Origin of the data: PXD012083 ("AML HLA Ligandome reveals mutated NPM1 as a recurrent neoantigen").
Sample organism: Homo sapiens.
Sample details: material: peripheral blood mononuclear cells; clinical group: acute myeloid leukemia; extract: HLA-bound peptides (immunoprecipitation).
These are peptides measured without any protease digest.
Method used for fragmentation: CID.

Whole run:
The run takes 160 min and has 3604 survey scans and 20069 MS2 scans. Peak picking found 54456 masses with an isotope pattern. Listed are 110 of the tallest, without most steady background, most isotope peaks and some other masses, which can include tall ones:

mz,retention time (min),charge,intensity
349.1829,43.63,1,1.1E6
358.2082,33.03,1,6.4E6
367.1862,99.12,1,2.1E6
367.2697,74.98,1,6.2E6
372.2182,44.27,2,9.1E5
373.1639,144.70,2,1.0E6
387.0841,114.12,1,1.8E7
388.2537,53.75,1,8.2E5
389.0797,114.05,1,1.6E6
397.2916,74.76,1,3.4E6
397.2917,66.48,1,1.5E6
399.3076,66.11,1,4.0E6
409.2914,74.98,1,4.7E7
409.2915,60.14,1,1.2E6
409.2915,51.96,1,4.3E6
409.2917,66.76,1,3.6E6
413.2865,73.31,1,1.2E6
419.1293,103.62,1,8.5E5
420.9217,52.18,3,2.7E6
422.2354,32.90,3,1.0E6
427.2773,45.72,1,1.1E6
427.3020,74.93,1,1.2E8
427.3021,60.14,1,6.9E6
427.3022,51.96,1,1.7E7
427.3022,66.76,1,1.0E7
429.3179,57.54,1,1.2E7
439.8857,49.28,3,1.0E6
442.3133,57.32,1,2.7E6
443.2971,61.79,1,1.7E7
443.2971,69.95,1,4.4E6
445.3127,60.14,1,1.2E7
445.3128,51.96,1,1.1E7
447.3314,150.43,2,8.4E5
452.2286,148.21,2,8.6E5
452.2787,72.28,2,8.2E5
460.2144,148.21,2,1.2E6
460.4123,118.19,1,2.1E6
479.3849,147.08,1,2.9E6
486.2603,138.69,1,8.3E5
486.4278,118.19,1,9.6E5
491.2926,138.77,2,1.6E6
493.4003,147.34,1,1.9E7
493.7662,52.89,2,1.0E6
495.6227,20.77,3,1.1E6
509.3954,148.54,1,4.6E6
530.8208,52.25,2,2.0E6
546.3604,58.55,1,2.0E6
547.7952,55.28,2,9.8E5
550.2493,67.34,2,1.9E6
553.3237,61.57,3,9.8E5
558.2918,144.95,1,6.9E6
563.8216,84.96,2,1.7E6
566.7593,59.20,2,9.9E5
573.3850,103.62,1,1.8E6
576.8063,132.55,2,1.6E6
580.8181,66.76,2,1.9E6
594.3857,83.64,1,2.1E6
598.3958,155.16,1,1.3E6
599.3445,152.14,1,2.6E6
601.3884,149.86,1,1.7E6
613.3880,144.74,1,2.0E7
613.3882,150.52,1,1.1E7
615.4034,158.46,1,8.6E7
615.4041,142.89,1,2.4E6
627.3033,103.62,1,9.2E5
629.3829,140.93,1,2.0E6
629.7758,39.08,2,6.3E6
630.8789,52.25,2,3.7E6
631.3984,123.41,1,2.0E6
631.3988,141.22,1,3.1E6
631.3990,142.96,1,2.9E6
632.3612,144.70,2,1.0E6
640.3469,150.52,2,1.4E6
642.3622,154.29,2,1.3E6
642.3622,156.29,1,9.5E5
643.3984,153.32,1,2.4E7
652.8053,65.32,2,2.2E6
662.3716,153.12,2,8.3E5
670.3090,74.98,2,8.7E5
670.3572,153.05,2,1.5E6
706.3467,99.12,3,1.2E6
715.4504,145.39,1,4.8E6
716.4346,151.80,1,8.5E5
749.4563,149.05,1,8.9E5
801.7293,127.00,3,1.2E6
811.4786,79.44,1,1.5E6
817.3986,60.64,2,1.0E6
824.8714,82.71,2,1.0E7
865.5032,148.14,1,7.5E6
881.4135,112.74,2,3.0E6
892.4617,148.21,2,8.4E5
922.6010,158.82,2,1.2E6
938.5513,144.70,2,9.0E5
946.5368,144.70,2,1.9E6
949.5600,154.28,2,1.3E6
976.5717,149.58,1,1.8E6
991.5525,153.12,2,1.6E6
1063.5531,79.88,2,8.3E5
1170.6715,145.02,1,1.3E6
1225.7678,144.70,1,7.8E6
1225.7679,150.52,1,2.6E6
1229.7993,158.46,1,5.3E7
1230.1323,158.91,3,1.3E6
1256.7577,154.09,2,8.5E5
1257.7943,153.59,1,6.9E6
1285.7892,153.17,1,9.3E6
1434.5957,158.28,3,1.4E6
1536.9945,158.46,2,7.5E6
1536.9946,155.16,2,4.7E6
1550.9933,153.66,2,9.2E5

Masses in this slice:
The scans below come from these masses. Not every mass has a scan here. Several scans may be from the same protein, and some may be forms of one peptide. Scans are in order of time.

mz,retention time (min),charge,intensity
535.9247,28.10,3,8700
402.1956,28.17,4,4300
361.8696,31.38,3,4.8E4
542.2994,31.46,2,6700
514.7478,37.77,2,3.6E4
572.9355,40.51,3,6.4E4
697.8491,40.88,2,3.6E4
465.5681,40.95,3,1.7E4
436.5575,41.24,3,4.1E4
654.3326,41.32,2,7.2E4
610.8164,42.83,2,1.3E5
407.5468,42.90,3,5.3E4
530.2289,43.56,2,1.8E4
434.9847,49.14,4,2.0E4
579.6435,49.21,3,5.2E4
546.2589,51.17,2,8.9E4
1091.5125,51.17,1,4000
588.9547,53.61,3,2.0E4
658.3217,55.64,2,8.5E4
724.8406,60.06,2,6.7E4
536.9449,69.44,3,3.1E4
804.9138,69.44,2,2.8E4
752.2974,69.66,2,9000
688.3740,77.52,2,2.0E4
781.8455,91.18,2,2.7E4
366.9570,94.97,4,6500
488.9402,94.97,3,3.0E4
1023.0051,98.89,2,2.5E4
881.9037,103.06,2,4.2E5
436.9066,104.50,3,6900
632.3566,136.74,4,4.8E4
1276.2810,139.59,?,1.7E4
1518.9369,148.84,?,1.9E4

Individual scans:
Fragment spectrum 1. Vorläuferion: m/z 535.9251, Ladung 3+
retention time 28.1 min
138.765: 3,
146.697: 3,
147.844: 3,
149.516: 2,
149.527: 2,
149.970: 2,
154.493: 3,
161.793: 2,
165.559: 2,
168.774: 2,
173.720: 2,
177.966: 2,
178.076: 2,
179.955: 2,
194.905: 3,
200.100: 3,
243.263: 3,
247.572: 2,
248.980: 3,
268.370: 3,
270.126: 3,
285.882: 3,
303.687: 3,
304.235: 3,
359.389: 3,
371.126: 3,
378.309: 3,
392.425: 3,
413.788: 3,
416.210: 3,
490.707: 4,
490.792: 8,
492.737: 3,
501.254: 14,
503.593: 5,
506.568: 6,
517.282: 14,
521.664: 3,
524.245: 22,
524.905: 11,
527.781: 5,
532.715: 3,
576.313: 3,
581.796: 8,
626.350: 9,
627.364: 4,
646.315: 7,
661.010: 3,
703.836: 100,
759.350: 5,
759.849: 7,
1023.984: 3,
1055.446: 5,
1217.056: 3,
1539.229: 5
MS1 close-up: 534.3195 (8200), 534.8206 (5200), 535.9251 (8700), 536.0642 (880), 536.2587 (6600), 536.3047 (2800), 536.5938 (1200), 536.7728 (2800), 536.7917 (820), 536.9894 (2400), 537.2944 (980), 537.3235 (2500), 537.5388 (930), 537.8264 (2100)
Ranked matches:
1. AQDEEGGGHVPERPK (90%)
Assignments: y13^2 at 703.836; y10^2 at 517.282; y5 at 626.350; y11^2 at 581.796; y14-17^2 13C at 759.849; y12^2 at 646.315; y14-17^2 at 759.350; b10^2 at 490.707; b2 at 200.100

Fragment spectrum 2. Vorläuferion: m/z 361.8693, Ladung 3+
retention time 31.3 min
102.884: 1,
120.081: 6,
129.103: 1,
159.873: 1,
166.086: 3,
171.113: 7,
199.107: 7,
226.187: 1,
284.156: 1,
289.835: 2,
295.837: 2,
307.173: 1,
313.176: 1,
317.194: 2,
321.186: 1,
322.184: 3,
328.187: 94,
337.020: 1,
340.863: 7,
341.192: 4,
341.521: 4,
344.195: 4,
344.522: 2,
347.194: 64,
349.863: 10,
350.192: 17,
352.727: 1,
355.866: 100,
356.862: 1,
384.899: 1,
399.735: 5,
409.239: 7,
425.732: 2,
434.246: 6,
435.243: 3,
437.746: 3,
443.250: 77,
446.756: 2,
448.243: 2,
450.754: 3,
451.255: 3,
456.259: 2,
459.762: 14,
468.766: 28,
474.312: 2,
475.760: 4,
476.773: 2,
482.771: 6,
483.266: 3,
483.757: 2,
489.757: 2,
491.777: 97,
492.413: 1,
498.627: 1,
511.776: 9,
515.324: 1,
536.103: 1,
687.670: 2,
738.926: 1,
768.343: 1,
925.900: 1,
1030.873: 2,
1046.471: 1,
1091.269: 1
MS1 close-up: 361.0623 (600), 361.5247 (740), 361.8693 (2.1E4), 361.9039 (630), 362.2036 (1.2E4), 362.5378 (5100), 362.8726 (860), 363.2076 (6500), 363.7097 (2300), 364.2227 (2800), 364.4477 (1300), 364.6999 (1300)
Ranked matches:
1. TPSGKRYKF (98%)
Assignments: parent-18^3 at 355.866; y8^2 at 491.777; y8^3 at 328.187; y7^2 at 443.250; b8^2 at 459.762; b2 at 199.107; a2 at 171.113; y7-18^2 at 434.246; Imm-F at 120.081; y8-18^2 at 482.771; y6^2 at 399.735; y1 at 166.086; b8-18^2 13C at 451.255; b8-18^2 at 450.754; y8-17^2 at 483.266; y7^3 at 295.837; y4^2 at 307.173

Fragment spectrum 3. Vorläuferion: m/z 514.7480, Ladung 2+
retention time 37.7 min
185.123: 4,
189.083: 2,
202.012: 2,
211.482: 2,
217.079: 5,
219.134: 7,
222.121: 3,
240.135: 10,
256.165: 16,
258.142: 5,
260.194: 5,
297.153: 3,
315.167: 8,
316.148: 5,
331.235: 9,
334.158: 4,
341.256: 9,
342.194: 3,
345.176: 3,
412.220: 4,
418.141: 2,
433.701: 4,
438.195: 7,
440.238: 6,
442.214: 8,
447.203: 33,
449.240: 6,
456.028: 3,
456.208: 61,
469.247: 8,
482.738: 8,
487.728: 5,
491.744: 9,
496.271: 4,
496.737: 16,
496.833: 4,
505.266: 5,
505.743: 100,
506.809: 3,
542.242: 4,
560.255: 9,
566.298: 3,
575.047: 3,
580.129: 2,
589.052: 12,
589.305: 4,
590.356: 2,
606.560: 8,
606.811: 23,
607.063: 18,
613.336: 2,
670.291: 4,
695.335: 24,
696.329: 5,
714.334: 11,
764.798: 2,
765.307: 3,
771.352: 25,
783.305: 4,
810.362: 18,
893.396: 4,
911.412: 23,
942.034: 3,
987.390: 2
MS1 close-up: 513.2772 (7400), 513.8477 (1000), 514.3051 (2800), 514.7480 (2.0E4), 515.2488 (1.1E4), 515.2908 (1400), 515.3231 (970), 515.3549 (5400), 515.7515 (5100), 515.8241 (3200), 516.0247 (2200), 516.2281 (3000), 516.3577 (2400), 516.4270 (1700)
Ranked matches:
1. KEGPGPEDTV (99%)
Assignments: parent-18^2 at 505.743; b9^2 at 456.208; b9-18^2 at 447.203; y8 at 771.352; b7 at 695.335; b9 at 911.412; b8 at 810.362; y7 at 714.334; b2-18 at 240.135; y5 at 560.255; b5 at 469.247; b3 at 315.167; y2 at 219.134; y3-18 at 316.148; y7-18 at 696.329; b2 at 258.142; b9-18 at 893.396; y3 at 334.158; y5-18 at 542.242; b4 at 412.220; b6 at 566.298; b3-18 at 297.153

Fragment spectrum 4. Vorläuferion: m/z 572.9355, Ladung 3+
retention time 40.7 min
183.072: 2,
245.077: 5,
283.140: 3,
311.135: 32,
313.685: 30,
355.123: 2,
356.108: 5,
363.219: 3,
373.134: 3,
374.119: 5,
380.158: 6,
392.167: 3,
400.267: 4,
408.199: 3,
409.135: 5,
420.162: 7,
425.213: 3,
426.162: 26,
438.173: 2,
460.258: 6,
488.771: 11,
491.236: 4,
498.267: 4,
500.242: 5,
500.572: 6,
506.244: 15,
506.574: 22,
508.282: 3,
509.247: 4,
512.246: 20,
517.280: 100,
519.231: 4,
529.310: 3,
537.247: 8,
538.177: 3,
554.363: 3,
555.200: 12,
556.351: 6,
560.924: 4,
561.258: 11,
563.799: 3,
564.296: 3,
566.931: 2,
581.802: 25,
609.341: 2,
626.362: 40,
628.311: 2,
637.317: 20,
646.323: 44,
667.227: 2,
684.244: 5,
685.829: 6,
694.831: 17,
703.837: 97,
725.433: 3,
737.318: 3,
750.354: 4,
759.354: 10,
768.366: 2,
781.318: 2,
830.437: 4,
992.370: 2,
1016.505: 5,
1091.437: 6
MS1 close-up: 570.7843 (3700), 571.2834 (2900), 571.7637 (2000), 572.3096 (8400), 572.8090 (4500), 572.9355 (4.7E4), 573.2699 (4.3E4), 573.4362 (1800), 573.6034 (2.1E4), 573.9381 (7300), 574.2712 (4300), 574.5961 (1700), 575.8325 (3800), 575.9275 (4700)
Relative to scan 1, the neutral mass is about 111.03 Da heavier. Shared peaks include that scan's y5, y10^2, y11^2, y12^2 and y13^2. Moved by the same mass: scan 1's b2 to 311.135 (b3 here).
Ranked matches:
1. [-17.0265]-QAQDEEGGGHVPERPK (99%)
Assignments: y10^2 at 517.280; y13^2 at 703.837; y12^2 at 646.323; y5 at 626.362; b3 at 311.135; y5^2 at 313.685; b4 at 426.162; y11^2 at 581.802; y12-18^2 at 637.317; y14^3 at 512.246; y13-18^2 at 694.831; b5 at 555.200; y9^2 at 488.771; y14-17^2 at 759.354; b11 at 1091.437; y8^2 at 460.258; int DE at 245.077; int DEE at 374.119; b6 at 684.244; int DEE-18 at 356.108; b4-17 at 409.135; y3 at 400.267; y4 at 529.310; b14^2 at 737.318; int QDE at 373.134; y6 at 725.433; b5-17 at 538.177; a3 at 283.140; y6^2 at 363.219; int QDE-18 at 355.123; b10 at 992.370; parent-18^3 at 566.931; y5-17 at 609.341

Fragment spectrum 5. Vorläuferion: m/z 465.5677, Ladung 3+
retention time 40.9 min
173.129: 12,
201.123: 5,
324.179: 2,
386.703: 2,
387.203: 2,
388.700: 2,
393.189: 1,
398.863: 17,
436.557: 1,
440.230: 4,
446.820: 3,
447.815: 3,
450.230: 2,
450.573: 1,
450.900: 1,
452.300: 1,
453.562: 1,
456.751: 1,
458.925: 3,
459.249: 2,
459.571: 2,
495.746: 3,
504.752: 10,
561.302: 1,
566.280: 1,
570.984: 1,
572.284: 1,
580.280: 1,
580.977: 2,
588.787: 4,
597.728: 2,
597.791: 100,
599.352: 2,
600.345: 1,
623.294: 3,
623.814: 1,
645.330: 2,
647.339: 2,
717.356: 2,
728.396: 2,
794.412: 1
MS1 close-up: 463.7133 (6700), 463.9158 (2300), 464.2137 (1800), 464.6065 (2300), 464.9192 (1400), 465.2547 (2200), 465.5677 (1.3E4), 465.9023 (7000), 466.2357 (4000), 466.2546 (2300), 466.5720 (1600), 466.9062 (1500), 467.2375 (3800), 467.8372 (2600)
Ranked matches:
1. SLWEQKGGSKTSS (99%)
Assignments: y11^2 at 597.791; y11^3 at 398.863; a2 at 173.129; y10^2 at 504.752; b2 at 201.123; y11-18^2 at 588.787; y9^2 at 440.230; y7 at 623.294; y10-18^2 at 495.746; b3 at 387.203; b6^2 at 386.703; b12^2 at 645.330; y12^3 at 436.557; y6 at 566.280; int WEQK at 572.284

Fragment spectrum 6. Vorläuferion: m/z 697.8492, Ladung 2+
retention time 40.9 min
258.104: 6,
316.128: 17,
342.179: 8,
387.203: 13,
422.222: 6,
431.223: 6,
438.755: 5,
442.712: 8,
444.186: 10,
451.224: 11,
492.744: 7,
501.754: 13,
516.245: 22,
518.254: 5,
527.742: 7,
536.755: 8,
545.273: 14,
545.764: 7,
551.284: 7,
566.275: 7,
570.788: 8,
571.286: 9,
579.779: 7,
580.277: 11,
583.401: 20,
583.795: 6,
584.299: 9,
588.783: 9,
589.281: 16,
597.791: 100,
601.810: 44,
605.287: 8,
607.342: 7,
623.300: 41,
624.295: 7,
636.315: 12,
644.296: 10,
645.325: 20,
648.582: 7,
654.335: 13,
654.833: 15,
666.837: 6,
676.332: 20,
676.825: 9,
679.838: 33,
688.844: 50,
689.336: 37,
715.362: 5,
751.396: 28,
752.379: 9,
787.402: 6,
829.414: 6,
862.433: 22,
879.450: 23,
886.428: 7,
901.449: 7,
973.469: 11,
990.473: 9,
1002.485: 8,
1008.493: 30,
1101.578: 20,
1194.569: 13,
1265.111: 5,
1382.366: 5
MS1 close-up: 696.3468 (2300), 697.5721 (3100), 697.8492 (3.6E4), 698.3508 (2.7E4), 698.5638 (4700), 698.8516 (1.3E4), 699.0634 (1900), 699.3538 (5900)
Same neutral mass as scan 5, in a different charge state and at about the same time. Shared peaks include scan 5's b3, b12^2, y6, y7 and y11^2.
Ranked matches:
1. SLWEQKGGSKTSS (99%)
Assignments: y11^2 at 597.791; parent-18^2 at 688.844; b11^2 at 601.810; y7 at 623.300; parent-17^2 at 689.336; y10 at 1008.493; y8 at 751.396; y9 at 879.450; b4 at 516.245; y9-17 at 862.433; b12^2 at 645.325; b10 at 1101.578; int WE at 316.128; y11-17^2 at 589.281; y12^2 13C at 654.833; y11 at 1194.569; y12^2 at 654.335; b3 at 387.203; b12-18^2 at 636.315; b9 at 973.469; b5 at 644.296; int WEQ at 444.186; y10-18 at 990.473; y11-18^2 at 588.783; y7-18 at 605.287; b10^2 at 551.284; y6 at 566.275; b8 at 886.428; b7 at 829.414; y9-18^2 at 431.223; y4 at 422.222

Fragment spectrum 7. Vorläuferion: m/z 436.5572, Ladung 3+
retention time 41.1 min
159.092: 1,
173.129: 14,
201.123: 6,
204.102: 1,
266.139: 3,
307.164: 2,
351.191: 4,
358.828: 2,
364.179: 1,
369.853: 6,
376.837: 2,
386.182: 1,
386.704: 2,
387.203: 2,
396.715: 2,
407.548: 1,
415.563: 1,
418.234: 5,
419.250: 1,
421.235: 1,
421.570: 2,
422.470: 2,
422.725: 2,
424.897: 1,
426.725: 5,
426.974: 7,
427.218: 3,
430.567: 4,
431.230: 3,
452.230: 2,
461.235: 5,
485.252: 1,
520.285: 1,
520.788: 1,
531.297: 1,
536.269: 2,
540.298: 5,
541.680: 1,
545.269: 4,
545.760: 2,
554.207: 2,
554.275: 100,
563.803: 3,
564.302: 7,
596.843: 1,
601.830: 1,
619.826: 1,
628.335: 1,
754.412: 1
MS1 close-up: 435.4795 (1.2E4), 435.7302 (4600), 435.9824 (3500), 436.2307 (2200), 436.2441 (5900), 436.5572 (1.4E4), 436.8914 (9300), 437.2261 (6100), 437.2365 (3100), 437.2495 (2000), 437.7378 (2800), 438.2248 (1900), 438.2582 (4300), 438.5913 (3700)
Against scan 5, this peptide measures about 87.03 Da lighter. The peaks in common include scan 5's b2, b3 and b6^2. Shifted by that mass, divided by the ion's charge: that scan's y7 to 536.269 (y6 here), y9^2 to 396.715 (y8^2 here), y10^2 to 461.235 (y9^2 here), y11^2 to 554.275 (y10^2 here), y11^3 to 369.853 (y10^3 here).
Ranked matches:
1. SLWEQKGGSKTS (90%)
Assignments: y10^2 at 554.275; a2 at 173.129; y10^3 at 369.853; b2 at 201.123; y9^2 at 461.235; y10-18^2 at 545.269; y10-17^2 at 545.760; y8^2 at 396.715; y9-18^2 at 452.230; b3 at 387.203; y6 at 536.269; b6^2 at 386.704; y11^3 at 407.548; y3-18^2 at 159.092

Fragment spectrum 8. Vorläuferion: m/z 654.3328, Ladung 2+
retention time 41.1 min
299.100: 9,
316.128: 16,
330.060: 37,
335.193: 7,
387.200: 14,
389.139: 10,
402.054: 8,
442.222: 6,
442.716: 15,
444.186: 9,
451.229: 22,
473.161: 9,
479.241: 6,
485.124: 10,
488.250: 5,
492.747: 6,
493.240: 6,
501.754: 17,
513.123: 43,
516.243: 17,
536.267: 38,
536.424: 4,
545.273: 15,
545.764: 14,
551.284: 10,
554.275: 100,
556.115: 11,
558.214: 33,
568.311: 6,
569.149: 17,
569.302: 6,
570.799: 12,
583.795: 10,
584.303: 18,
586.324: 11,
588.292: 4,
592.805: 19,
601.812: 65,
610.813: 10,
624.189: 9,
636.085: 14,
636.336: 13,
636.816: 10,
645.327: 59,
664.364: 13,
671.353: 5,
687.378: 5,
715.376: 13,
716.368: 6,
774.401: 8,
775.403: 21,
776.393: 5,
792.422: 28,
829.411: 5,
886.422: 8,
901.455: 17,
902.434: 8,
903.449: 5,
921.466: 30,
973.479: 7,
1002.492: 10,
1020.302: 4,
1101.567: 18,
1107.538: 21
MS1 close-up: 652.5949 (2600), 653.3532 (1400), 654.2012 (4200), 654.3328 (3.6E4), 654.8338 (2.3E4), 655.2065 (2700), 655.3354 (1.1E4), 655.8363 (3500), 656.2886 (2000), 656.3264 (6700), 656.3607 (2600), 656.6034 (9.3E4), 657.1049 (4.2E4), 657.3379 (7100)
Same neutral mass as scan 7, in a different charge state and at about the same time. The peaks in common include that scan's b3, y6 and y10^2.
Ranked matches:
1. SLWEQKGGSKTS (99%)
Assignments: y10^2 at 554.275; b11^2 at 601.812; parent-18^2 at 645.327; y6 at 536.267; y9 at 921.466; y8 at 792.422; y8-17 at 775.403; y10 at 1107.538; b11-18^2 at 592.805; b10 at 1101.567; b4 at 516.243; int WE at 316.128; y10-18^2 at 545.273; b3 at 387.200; y10-17^2 at 545.764; y7 at 664.364; y11^2 at 610.813; b10^2 at 551.284; int WEQ at 444.186; y8-18 at 774.401; b9 at 973.479; y3 at 335.193; y5 at 479.241; b7 at 829.411; a4 at 488.250; y9-18 at 903.449

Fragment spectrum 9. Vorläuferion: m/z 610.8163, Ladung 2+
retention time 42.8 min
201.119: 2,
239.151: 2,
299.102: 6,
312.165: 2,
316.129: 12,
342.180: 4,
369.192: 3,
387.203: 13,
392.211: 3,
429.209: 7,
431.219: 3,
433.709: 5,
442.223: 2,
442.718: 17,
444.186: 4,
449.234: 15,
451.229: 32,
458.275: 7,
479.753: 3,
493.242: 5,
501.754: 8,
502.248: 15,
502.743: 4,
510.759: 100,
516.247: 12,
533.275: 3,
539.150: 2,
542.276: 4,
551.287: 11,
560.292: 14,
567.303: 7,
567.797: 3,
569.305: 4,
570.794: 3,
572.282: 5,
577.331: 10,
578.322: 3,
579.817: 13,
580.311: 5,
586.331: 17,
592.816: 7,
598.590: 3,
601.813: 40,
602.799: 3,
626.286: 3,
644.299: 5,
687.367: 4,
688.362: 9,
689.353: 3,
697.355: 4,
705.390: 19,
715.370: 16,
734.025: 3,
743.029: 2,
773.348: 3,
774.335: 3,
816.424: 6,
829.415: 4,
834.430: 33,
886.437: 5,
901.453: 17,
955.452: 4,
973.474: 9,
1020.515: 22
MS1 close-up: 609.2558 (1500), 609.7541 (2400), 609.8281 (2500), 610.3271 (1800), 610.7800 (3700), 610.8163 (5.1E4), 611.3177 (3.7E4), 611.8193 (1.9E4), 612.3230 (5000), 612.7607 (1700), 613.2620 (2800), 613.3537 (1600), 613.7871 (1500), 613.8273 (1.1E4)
Compared with scan 7, this peptide measures about 87.03 Da lighter. Shared peaks include that scan's b3. Shifted by that mass, divided by the ion's charge: that scan's y6 to 449.234 (y5 here), y10^2 to 510.759 (y9^2 here).
Ranked matches:
1. SLWEQKGGSKT (99%)
Assignments: y9^2 at 510.759; parent-18^2 at 601.813; y8 at 834.430; y9 at 1020.515; y7 at 705.390; y9-17^2 at 502.248; y5 at 449.234; b3 at 387.203; b4 at 516.247; int WE at 316.129; b10^2 at 551.287; y6 at 577.331; b9 at 973.474; y7-17 at 688.362; y9-18^2 at 501.754; y10^2 at 567.303; y8-18 at 816.424; b5 at 644.299; b8 at 886.437; int WEQK at 572.282; b10-18^2 at 542.276; b7 at 829.415; int WEQ at 444.186; b9-18 at 955.452; y4 at 392.211; y5-18 at 431.219; b5-18 at 626.286; b3-18 at 369.192

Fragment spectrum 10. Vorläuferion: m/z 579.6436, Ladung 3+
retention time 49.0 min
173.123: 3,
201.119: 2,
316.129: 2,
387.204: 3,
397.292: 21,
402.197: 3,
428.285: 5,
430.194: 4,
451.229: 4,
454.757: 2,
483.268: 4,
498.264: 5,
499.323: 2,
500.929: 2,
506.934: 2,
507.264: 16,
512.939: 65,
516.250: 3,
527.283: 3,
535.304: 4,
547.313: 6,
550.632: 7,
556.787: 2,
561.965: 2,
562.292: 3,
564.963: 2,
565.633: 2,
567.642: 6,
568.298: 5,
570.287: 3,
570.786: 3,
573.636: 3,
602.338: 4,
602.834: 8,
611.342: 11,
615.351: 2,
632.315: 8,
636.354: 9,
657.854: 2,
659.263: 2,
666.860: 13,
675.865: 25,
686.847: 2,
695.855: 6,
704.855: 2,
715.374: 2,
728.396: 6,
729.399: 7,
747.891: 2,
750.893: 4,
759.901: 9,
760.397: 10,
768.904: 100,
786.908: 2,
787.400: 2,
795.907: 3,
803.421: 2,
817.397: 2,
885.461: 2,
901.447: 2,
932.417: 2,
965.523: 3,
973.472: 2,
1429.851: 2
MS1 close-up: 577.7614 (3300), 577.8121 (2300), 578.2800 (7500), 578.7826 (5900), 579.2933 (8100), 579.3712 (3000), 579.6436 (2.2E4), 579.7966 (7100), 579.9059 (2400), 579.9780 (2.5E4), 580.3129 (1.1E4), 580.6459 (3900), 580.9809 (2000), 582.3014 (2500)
Relative to scan 6, the neutral mass is about 342.23 Da heavier. The peaks in common include scan 6's b3, b4 and b9. Shifted by that mass, divided by the ion's charge: scan 6's y7 to 965.523 (y10 here), y11^2 to 768.904 (y14^2 here).
Ranked matches:
1. SLWEQKGGSKTSSTIK (99%)
Assignments: y14^2 at 768.904; y14^3 at 512.939; y13^2 at 675.865; y13-18^2 at 666.860; y12^2 at 611.342; y14-17^2 at 760.397; y6 at 636.354; y14-18^2 at 759.901; y12-17^2 at 602.834; y15^3 at 550.632; y11^2 at 547.313; y12-18^2 at 602.338; y10^2 at 483.268; y5 at 535.304; y10 at 965.523; b3 at 387.204; b15^2 at 795.907; b4 at 516.250; parent-18^3 at 573.636; b15-17^2 at 787.400; b15-18^2 at 786.908; b2 at 201.119; int WE at 316.129; b9 at 973.472; y9^2 at 454.757

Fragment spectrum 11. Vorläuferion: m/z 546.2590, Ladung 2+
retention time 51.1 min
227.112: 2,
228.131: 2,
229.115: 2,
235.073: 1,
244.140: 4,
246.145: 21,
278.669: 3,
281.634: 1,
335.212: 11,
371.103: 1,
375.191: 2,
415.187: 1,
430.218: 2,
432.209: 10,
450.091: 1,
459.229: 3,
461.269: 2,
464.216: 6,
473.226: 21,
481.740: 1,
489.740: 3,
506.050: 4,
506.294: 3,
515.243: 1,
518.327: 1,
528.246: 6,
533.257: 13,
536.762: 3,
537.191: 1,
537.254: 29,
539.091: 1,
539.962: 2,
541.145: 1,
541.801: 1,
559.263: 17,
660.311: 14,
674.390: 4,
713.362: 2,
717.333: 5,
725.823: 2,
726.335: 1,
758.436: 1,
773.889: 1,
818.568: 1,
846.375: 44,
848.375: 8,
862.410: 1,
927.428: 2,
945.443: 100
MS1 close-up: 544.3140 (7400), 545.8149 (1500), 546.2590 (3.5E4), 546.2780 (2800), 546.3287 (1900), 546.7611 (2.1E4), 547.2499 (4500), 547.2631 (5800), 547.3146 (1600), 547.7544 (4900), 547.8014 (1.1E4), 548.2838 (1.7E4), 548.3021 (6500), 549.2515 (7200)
Ranked matches:
1. SRWETGEVQ (99%)
Assignments: b8 at 945.443; b7 at 846.375; parent-18^2 at 537.254; b8^2 at 473.226; y2 at 246.145; b4 at 559.263; b5 at 660.311; y5 at 533.257; y4 at 432.209; y7 at 848.375; b8-18^2 at 464.216; b6 at 717.333; b2 at 244.140; b8-18 at 927.428; b2-17 at 227.112; b3 at 430.218; y3 at 375.191; y5-18 at 515.243; y4-17 at 415.187

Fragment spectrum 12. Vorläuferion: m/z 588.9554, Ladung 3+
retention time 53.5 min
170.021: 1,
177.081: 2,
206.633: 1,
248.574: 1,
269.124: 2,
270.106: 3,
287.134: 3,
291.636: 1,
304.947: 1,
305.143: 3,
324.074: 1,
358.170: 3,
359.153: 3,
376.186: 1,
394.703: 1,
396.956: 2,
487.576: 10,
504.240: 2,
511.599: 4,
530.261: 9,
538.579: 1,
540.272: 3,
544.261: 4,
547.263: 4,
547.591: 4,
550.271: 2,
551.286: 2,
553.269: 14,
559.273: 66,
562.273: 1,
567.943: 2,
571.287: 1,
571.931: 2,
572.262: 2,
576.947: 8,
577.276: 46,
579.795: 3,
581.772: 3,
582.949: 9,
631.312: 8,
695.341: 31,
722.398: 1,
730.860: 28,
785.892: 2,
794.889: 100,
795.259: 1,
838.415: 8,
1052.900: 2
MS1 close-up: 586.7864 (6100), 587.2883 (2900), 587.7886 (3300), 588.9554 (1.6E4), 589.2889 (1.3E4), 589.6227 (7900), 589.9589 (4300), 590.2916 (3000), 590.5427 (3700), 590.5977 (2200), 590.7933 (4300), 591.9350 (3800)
Ranked matches:
1. STKSRWETGEVQAQSA (90%)
Assignments: b14^2 at 794.889; b12^2 at 695.341; b13^2 at 730.860; parent-18^3 at 582.949; b15^2 at 838.415; b11^2 at 631.312; y3-18 at 287.134; y4-18 at 358.170; y3 at 305.143; b10^2 at 581.772; y4-17 at 359.153; y5 at 504.240; b14-18^2 at 785.892; y4 at 376.186

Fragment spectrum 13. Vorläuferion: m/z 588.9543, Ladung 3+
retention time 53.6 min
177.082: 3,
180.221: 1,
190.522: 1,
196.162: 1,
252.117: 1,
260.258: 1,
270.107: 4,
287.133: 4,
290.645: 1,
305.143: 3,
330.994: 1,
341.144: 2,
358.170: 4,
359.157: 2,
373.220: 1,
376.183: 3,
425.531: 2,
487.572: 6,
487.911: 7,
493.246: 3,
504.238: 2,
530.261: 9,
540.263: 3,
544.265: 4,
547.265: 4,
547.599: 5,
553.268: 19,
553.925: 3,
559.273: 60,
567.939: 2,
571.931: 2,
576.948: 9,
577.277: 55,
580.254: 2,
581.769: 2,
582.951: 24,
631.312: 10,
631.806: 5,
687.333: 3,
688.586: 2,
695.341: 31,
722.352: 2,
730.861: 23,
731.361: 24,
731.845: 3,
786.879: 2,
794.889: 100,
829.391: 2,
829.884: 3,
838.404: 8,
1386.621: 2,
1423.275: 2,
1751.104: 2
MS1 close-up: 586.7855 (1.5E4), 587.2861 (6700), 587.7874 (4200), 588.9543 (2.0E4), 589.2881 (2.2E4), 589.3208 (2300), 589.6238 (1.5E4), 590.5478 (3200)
The same precursor as scan 12 and at about the same time. The peaks in common include scan 12's b11^2, b12^2, b13^2, b14^2, b15^2, y3, y4 and y5.
Ranked matches:
1. STKSRWETGEVQAQSA (90%)
Assignments: b14^2 at 794.889; b12^2 at 695.341; parent-18^3 at 582.951; b13^2 13C at 731.361; b13^2 at 730.861; b11^2 at 631.312; b15^2 at 838.404; y3-18 at 287.133; y4-18 at 358.170; y3 at 305.143; b15-17^2 at 829.884; y4 at 376.183; b13-17^2 at 722.352; y4-17 at 359.157; y5 at 504.238

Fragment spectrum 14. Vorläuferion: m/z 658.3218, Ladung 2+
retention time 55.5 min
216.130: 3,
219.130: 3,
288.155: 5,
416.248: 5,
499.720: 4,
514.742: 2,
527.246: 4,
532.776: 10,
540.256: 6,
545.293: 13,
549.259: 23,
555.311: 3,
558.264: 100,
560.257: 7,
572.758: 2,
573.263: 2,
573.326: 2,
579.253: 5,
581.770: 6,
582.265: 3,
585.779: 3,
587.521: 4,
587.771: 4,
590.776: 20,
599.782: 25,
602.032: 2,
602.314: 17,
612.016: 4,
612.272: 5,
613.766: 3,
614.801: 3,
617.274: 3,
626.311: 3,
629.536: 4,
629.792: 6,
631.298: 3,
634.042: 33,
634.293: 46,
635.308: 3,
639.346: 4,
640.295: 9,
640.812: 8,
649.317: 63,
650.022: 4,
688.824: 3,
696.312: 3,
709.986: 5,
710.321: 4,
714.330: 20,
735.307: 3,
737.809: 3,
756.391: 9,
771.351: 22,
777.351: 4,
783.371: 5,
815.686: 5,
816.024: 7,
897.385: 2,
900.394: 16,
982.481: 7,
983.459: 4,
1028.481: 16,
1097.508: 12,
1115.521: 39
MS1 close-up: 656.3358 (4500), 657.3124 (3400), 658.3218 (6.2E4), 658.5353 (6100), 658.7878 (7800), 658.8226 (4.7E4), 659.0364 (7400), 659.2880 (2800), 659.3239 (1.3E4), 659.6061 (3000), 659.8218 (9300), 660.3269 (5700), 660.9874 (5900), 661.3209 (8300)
Relative to scan 3, the neutral mass is about 287.15 Da heavier. Shared peaks include that scan's y5, y7 and y8. Moved by the same mass: scan 3's b2 to 545.293 (b5 here), b3 to 602.314 (b6 here), b5 to 756.391 (b8 here), b7 to 982.481 (b10 here), b8 to 1097.508 (b11 here).
Ranked matches:
1. SLSKEGPGPEDTV (99%)
Assignments: y11^2 at 558.264; parent-18^2 at 649.317; y11 at 1115.521; b12^2 at 599.782; b11^2 at 549.259; y8 at 771.351; y7 at 714.330; b12-18^2 at 590.776; b6 at 602.314; y10 at 1028.481; y9 at 900.394; b5 at 545.293; b11 at 1097.508; b8 at 756.391; b10 at 982.481; y5 at 560.257; b11-18^2 at 540.256; b3 at 288.155; b4 at 416.248; y12^2 at 614.801; y6 at 617.274; y7-18 at 696.312

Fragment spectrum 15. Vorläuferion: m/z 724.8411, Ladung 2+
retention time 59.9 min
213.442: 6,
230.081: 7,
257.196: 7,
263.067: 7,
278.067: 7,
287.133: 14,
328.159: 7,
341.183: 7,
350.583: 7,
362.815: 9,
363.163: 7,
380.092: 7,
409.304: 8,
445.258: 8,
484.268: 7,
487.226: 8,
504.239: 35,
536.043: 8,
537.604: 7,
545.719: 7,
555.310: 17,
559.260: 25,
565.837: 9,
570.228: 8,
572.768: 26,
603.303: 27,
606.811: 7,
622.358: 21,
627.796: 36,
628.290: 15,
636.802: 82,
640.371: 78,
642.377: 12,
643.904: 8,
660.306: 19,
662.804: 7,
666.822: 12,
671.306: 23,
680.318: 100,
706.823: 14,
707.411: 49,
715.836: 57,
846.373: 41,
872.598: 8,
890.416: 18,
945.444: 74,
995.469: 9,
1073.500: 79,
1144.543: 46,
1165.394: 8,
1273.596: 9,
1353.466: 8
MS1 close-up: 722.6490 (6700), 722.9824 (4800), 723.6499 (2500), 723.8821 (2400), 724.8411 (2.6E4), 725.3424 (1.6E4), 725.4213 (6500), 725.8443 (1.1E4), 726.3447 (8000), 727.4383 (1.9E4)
Against scan 13, this peptide measures about 316.17 Da lighter. Shared peaks include scan 13's y5. Moved by the same mass, divided by the ion's charge: scan 13's b13^2 to 572.768 (b10^2 here), b14^2 to 636.802 (b11^2 here), b15^2 to 680.318 (b12^2 here).
Ranked matches:
1. SRWETGEVQAQSA (99%)
Assignments: b12^2 at 680.318; b11^2 at 636.802; b9 at 1073.500; b8 at 945.444; parent-18^2 at 715.836; b10 at 1144.543; b7 at 846.373; b11-18^2 at 627.796; y5 at 504.239; y6 at 603.303; b10^2 at 572.768; b4 at 559.260; b12-18^2 at 671.306; b5 at 660.306; y9 at 890.416; b11-17^2 at 628.290; y3-18 at 287.133; int QAQ at 328.159

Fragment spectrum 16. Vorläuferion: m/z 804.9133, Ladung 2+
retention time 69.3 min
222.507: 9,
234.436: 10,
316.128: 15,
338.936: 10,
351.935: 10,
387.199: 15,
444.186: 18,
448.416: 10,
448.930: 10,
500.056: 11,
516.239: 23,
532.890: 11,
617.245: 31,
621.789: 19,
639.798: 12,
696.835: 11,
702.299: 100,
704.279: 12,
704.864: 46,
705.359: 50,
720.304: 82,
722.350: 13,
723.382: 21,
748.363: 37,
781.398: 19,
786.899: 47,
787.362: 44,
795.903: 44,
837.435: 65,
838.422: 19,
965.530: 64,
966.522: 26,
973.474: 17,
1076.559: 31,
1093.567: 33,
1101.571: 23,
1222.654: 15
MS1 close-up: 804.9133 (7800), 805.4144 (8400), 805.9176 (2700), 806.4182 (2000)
Relative to scan 10, this peptide measures about 128.10 Da lighter. Recurring here: that scan's b3, b4 and b9. Shifted by that mass, divided by the ion's charge: that scan's y10 to 837.435 (y9 here), y14^2 to 704.864 (y13^2 here).
Ranked matches:
1. SLWEQKGGSKTSSTI (99%)
Assignments: y9 at 837.435; y10 at 965.530; y13^2 13C at 705.359; y13^2 at 704.864; parent-18^2 at 795.903; y11 at 1093.567; y11-17 at 1076.559; b10 at 1101.571; b4 at 516.239; y7 at 723.382; int WEQ at 444.186; b9 at 973.474; b3 at 387.199

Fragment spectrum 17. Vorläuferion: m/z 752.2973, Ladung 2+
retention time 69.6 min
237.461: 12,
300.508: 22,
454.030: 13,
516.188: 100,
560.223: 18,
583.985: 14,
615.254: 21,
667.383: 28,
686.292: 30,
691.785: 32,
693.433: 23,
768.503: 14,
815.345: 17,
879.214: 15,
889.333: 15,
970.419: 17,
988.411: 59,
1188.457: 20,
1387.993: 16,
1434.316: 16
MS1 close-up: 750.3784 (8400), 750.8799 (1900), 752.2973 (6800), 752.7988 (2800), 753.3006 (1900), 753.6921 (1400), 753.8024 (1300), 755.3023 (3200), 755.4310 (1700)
Ranked matches:
1. SVEDEEEAVHEQC (99%)
Assignments: y4 at 516.188; b9 at 988.411; b12^2 at 691.785; y6 at 686.292; y5 at 615.254; y10 at 1188.457; b5 at 560.223; b9-18 at 970.419; y7 at 815.345; b8 at 889.333

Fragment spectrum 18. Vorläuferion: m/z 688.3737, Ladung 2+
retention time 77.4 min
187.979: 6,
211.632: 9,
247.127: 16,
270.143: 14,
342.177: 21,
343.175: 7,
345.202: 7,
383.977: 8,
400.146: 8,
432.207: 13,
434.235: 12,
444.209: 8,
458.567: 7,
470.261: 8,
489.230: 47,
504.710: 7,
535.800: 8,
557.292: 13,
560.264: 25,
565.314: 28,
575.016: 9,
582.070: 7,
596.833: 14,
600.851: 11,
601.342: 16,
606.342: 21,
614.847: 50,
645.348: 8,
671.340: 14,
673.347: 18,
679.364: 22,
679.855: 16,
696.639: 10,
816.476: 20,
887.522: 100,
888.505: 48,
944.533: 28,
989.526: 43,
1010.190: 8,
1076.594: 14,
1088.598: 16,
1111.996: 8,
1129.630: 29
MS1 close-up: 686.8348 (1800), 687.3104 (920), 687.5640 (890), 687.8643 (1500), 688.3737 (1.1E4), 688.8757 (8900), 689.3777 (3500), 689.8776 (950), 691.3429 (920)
Ranked matches:
1. SSLVTSKLAGGQVE (99%)
Assignments: b9 at 887.522; b13^2 at 614.847; y5 at 489.230; y10 at 989.526; b12 at 1129.630; b12^2 at 565.314; b10 at 944.533; y6 at 560.264; parent-18^2 at 679.364; int GGQV at 342.177; b13-17^2 at 606.342; b8 at 816.476; y7 at 673.347; parent-17^2 at 679.855; y12^2 at 601.342; y11 at 1088.598; y2 at 247.127; b3-18 at 270.143; y4 at 432.207; b6-18 at 557.292; b5-18 at 470.261; y11-18^2 at 535.800

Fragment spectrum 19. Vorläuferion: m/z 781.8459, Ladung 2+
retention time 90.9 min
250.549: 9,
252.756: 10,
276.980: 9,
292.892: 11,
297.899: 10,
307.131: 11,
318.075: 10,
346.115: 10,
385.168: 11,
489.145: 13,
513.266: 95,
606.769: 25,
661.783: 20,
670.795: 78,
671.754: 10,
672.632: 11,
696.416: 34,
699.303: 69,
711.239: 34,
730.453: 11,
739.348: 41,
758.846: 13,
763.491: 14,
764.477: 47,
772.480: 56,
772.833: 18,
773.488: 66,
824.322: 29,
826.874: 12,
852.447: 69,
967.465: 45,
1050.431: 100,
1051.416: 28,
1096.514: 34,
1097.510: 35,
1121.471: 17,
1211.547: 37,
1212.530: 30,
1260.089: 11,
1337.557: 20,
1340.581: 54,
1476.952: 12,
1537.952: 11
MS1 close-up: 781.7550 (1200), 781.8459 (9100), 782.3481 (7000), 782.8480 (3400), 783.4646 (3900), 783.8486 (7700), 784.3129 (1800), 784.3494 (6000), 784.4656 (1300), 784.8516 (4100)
Ranked matches:
1. KPSEAPELDEDEGF (99%)
Assignments: y9 at 1050.431; b5 at 513.266; b12^2 at 670.795; b8 at 852.447; b13^2 at 699.303; b12 at 1340.581; b9 at 967.465; b7 at 739.348; b11 at 1211.547; b10 13C at 1097.510; b10 at 1096.514; y6 at 711.239; y7 at 824.322; b12-18^2 at 661.783; y12 at 1337.557; parent-18^2 at 772.833; y10 at 1121.471; int DEDE at 489.145; int PSEA at 385.168

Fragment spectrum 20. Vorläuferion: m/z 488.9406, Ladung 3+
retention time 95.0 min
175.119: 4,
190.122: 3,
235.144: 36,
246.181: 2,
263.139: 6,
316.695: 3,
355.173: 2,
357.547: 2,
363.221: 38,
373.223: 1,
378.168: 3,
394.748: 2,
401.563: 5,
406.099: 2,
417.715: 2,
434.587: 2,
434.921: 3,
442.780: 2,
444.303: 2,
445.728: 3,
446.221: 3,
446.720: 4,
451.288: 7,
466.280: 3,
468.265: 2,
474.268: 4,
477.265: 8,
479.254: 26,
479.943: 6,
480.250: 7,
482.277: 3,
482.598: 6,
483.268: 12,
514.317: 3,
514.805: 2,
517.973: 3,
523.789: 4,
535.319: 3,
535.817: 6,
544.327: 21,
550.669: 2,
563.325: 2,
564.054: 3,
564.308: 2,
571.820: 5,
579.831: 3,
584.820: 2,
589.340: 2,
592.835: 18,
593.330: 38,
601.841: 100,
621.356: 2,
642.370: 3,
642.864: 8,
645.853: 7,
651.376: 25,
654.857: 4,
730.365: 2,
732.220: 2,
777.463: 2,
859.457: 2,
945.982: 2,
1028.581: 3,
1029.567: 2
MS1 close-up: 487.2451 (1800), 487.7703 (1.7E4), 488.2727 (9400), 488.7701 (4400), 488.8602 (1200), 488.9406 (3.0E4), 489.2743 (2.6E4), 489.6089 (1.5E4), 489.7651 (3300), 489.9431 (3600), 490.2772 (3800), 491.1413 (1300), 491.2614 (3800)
Ranked matches:
1. YVDWIRSTLRR (99%)
Assignments: y9^2 at 601.841; y9-17^2 at 593.330; y8^3 at 363.221; a2 at 235.144; y10^2 at 651.376; y8^2 at 544.327; y9-18^2 at 592.835; parent-17^3 at 483.268; y10-17^2 at 642.864; y7^2 at 451.288; b10^2 at 645.853; b2 at 263.139; y8-17^2 at 535.817; y9^3 at 401.563; y1 at 175.119; b3 at 378.168; y8-18^2 at 535.319; y10-18^2 at 642.370; y5^2 at 316.695; y3 at 444.303; y7-17^2 at 442.780; y10^3 at 434.587; y6^2 at 394.748

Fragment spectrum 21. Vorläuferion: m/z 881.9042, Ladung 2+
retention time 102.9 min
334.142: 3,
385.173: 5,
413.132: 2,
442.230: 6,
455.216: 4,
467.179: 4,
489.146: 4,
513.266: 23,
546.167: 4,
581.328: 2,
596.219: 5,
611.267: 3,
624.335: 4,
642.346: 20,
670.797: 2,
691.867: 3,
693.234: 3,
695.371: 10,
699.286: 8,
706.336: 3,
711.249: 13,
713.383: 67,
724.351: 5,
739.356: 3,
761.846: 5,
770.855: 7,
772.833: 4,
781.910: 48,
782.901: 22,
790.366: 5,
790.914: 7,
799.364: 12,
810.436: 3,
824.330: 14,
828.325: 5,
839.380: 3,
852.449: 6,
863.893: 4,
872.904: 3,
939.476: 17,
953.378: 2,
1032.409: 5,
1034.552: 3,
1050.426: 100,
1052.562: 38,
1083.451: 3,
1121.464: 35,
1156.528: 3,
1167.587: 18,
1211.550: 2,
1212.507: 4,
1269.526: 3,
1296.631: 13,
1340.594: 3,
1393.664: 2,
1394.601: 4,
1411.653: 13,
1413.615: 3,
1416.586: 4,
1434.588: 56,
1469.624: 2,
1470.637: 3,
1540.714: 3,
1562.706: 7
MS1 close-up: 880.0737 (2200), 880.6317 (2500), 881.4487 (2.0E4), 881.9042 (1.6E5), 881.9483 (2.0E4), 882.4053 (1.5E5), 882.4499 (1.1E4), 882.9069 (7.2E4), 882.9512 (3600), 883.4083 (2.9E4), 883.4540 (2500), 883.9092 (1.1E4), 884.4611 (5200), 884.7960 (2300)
Relative to scan 19, the neutral mass is about 200.12 Da heavier. The peaks in common include that scan's y6, y7, y9 and y10. Shifted by that mass: scan 19's b5 to 713.383 (b7 here), b7 to 939.476 (b9 here), b8 to 1052.562 (b10 here), b9 to 1167.587 (b11 here), b10 to 1296.631 (b12 here).
Ranked matches:
1. SLKPSEAPELDEDEGF (99%)
Assignments: y9 at 1050.426; b7 at 713.383; y13 at 1434.588; b10 at 1052.562; y10 at 1121.464; b6 at 642.346; b11 at 1167.587; b9 at 939.476; y7 at 824.330; b13 at 1411.653; b12 at 1296.631; y6 at 711.249; b15^2 at 799.364; b7-18 at 695.371; int PELDED at 699.286; b14^2 at 770.855; int KPSE at 442.230; int PSEA at 385.173; y9-18 at 1032.409; b14-18^2 at 761.846; b15-18^2 at 790.366; y5 at 596.219; int DEDE at 489.146; y13-18 at 1416.586; b6-18 at 624.335; y14-18^2 at 772.833; y4 at 467.179; int PELD at 455.216; y6-18 at 693.234; parent-18^2 at 872.904; b8 at 810.436; int PSEAPE at 611.267; b14 at 1540.714; b13^2 at 706.336; b10-18 at 1034.552; y3-18 at 334.142; y8 at 953.378

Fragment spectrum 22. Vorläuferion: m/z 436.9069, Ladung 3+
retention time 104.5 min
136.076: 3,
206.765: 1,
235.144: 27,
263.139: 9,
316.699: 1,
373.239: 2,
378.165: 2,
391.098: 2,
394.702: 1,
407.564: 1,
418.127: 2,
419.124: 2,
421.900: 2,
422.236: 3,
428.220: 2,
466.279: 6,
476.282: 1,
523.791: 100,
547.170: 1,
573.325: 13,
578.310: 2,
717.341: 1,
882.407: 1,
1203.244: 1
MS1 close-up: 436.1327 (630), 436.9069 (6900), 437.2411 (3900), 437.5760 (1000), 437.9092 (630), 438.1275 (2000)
Against scan 20, the neutral mass is about 156.10 Da lighter. The peaks in common include that scan's b2 and b3. Shifted by that mass, divided by the ion's charge: that scan's y6^2 to 316.699 (y5^2 here), y7^2 to 373.239 (y6^2 here), y8^2 to 466.279 (y7^2 here), y9^2 to 523.791 (y8^2 here), y10^2 to 573.325 (y9^2 here).
Ranked matches:
1. YVDWIRSTLR (99%)
Assignments: y8^2 at 523.791; a2 at 235.144; y9^2 at 573.325; b2 at 263.139; y7^2 at 466.279; Imm-Y at 136.076; y6^2 at 373.239; b3 at 378.165; y5^2 at 316.699; y4 at 476.282

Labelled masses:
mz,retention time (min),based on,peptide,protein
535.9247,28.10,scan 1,AQDEEGGGHVPERPK,LSP1
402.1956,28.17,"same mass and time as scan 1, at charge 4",AQDEEGGGHVPERPK,LSP1
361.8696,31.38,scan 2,TPSGKRYKF,LSP1
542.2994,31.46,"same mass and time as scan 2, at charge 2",TPSGKRYKF,LSP1
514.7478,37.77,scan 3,KEGPGPEDTV,LSP1
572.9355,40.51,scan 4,[-17.0265]-QAQDEEGGGHVPERPK,LSP1
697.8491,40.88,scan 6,SLWEQKGGSKTSS,LSP1
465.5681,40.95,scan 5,SLWEQKGGSKTSS,LSP1
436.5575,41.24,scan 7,SLWEQKGGSKTS,LSP1
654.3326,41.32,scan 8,SLWEQKGGSKTS,LSP1
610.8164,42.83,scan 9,SLWEQKGGSKT,LSP1
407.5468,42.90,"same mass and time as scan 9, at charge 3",SLWEQKGGSKT,LSP1
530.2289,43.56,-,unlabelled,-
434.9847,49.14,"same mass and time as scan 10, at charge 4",SLWEQKGGSKTSSTIK,LSP1
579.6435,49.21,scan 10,SLWEQKGGSKTSSTIK,LSP1
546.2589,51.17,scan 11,SRWETGEVQ,LSP1
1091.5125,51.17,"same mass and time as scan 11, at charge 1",SRWETGEVQ,LSP1
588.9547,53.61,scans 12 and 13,STKSRWETGEVQAQSA,LSP1
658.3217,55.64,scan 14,SLSKEGPGPEDTV,LSP1
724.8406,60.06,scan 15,SRWETGEVQAQSA,LSP1
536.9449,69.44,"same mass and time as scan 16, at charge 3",SLWEQKGGSKTSSTI,LSP1
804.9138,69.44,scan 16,SLWEQKGGSKTSSTI,LSP1
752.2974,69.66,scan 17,SVEDEEEAVHEQC,LSP1
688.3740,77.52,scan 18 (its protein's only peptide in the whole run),SSLVTSKLAGGQVE,ENSA (rests on one peptide)
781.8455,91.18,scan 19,KPSEAPELDEDEGF,LSP1
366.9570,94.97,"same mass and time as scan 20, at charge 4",YVDWIRSTLRR,PRTN3
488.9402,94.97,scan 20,YVDWIRSTLRR,PRTN3
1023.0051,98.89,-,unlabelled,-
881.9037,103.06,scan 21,SLKPSEAPELDEDEGF,LSP1
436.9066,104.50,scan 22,YVDWIRSTLR,PRTN3
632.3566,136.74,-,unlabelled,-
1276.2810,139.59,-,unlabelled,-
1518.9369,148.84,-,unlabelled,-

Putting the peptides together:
- Scans 1, 2, 3, 4, 5, 6, 7, 8, 9, 10, 11, 12, 13, 14, 15, 16, 17, 19 and 21: 16 peptides of Lymphocyte-specific protein 1 (LSP1, P33241). These scans cover residues 24-36, 45-60, 66-81, 139-151, 262-277, 295-310 and 312-320 of its 339 residues.
- Scans 20 and 22: 2 peptides of Myeloblastin (PRTN3, P24158). These scans cover residues 239-249 of its 256 residues.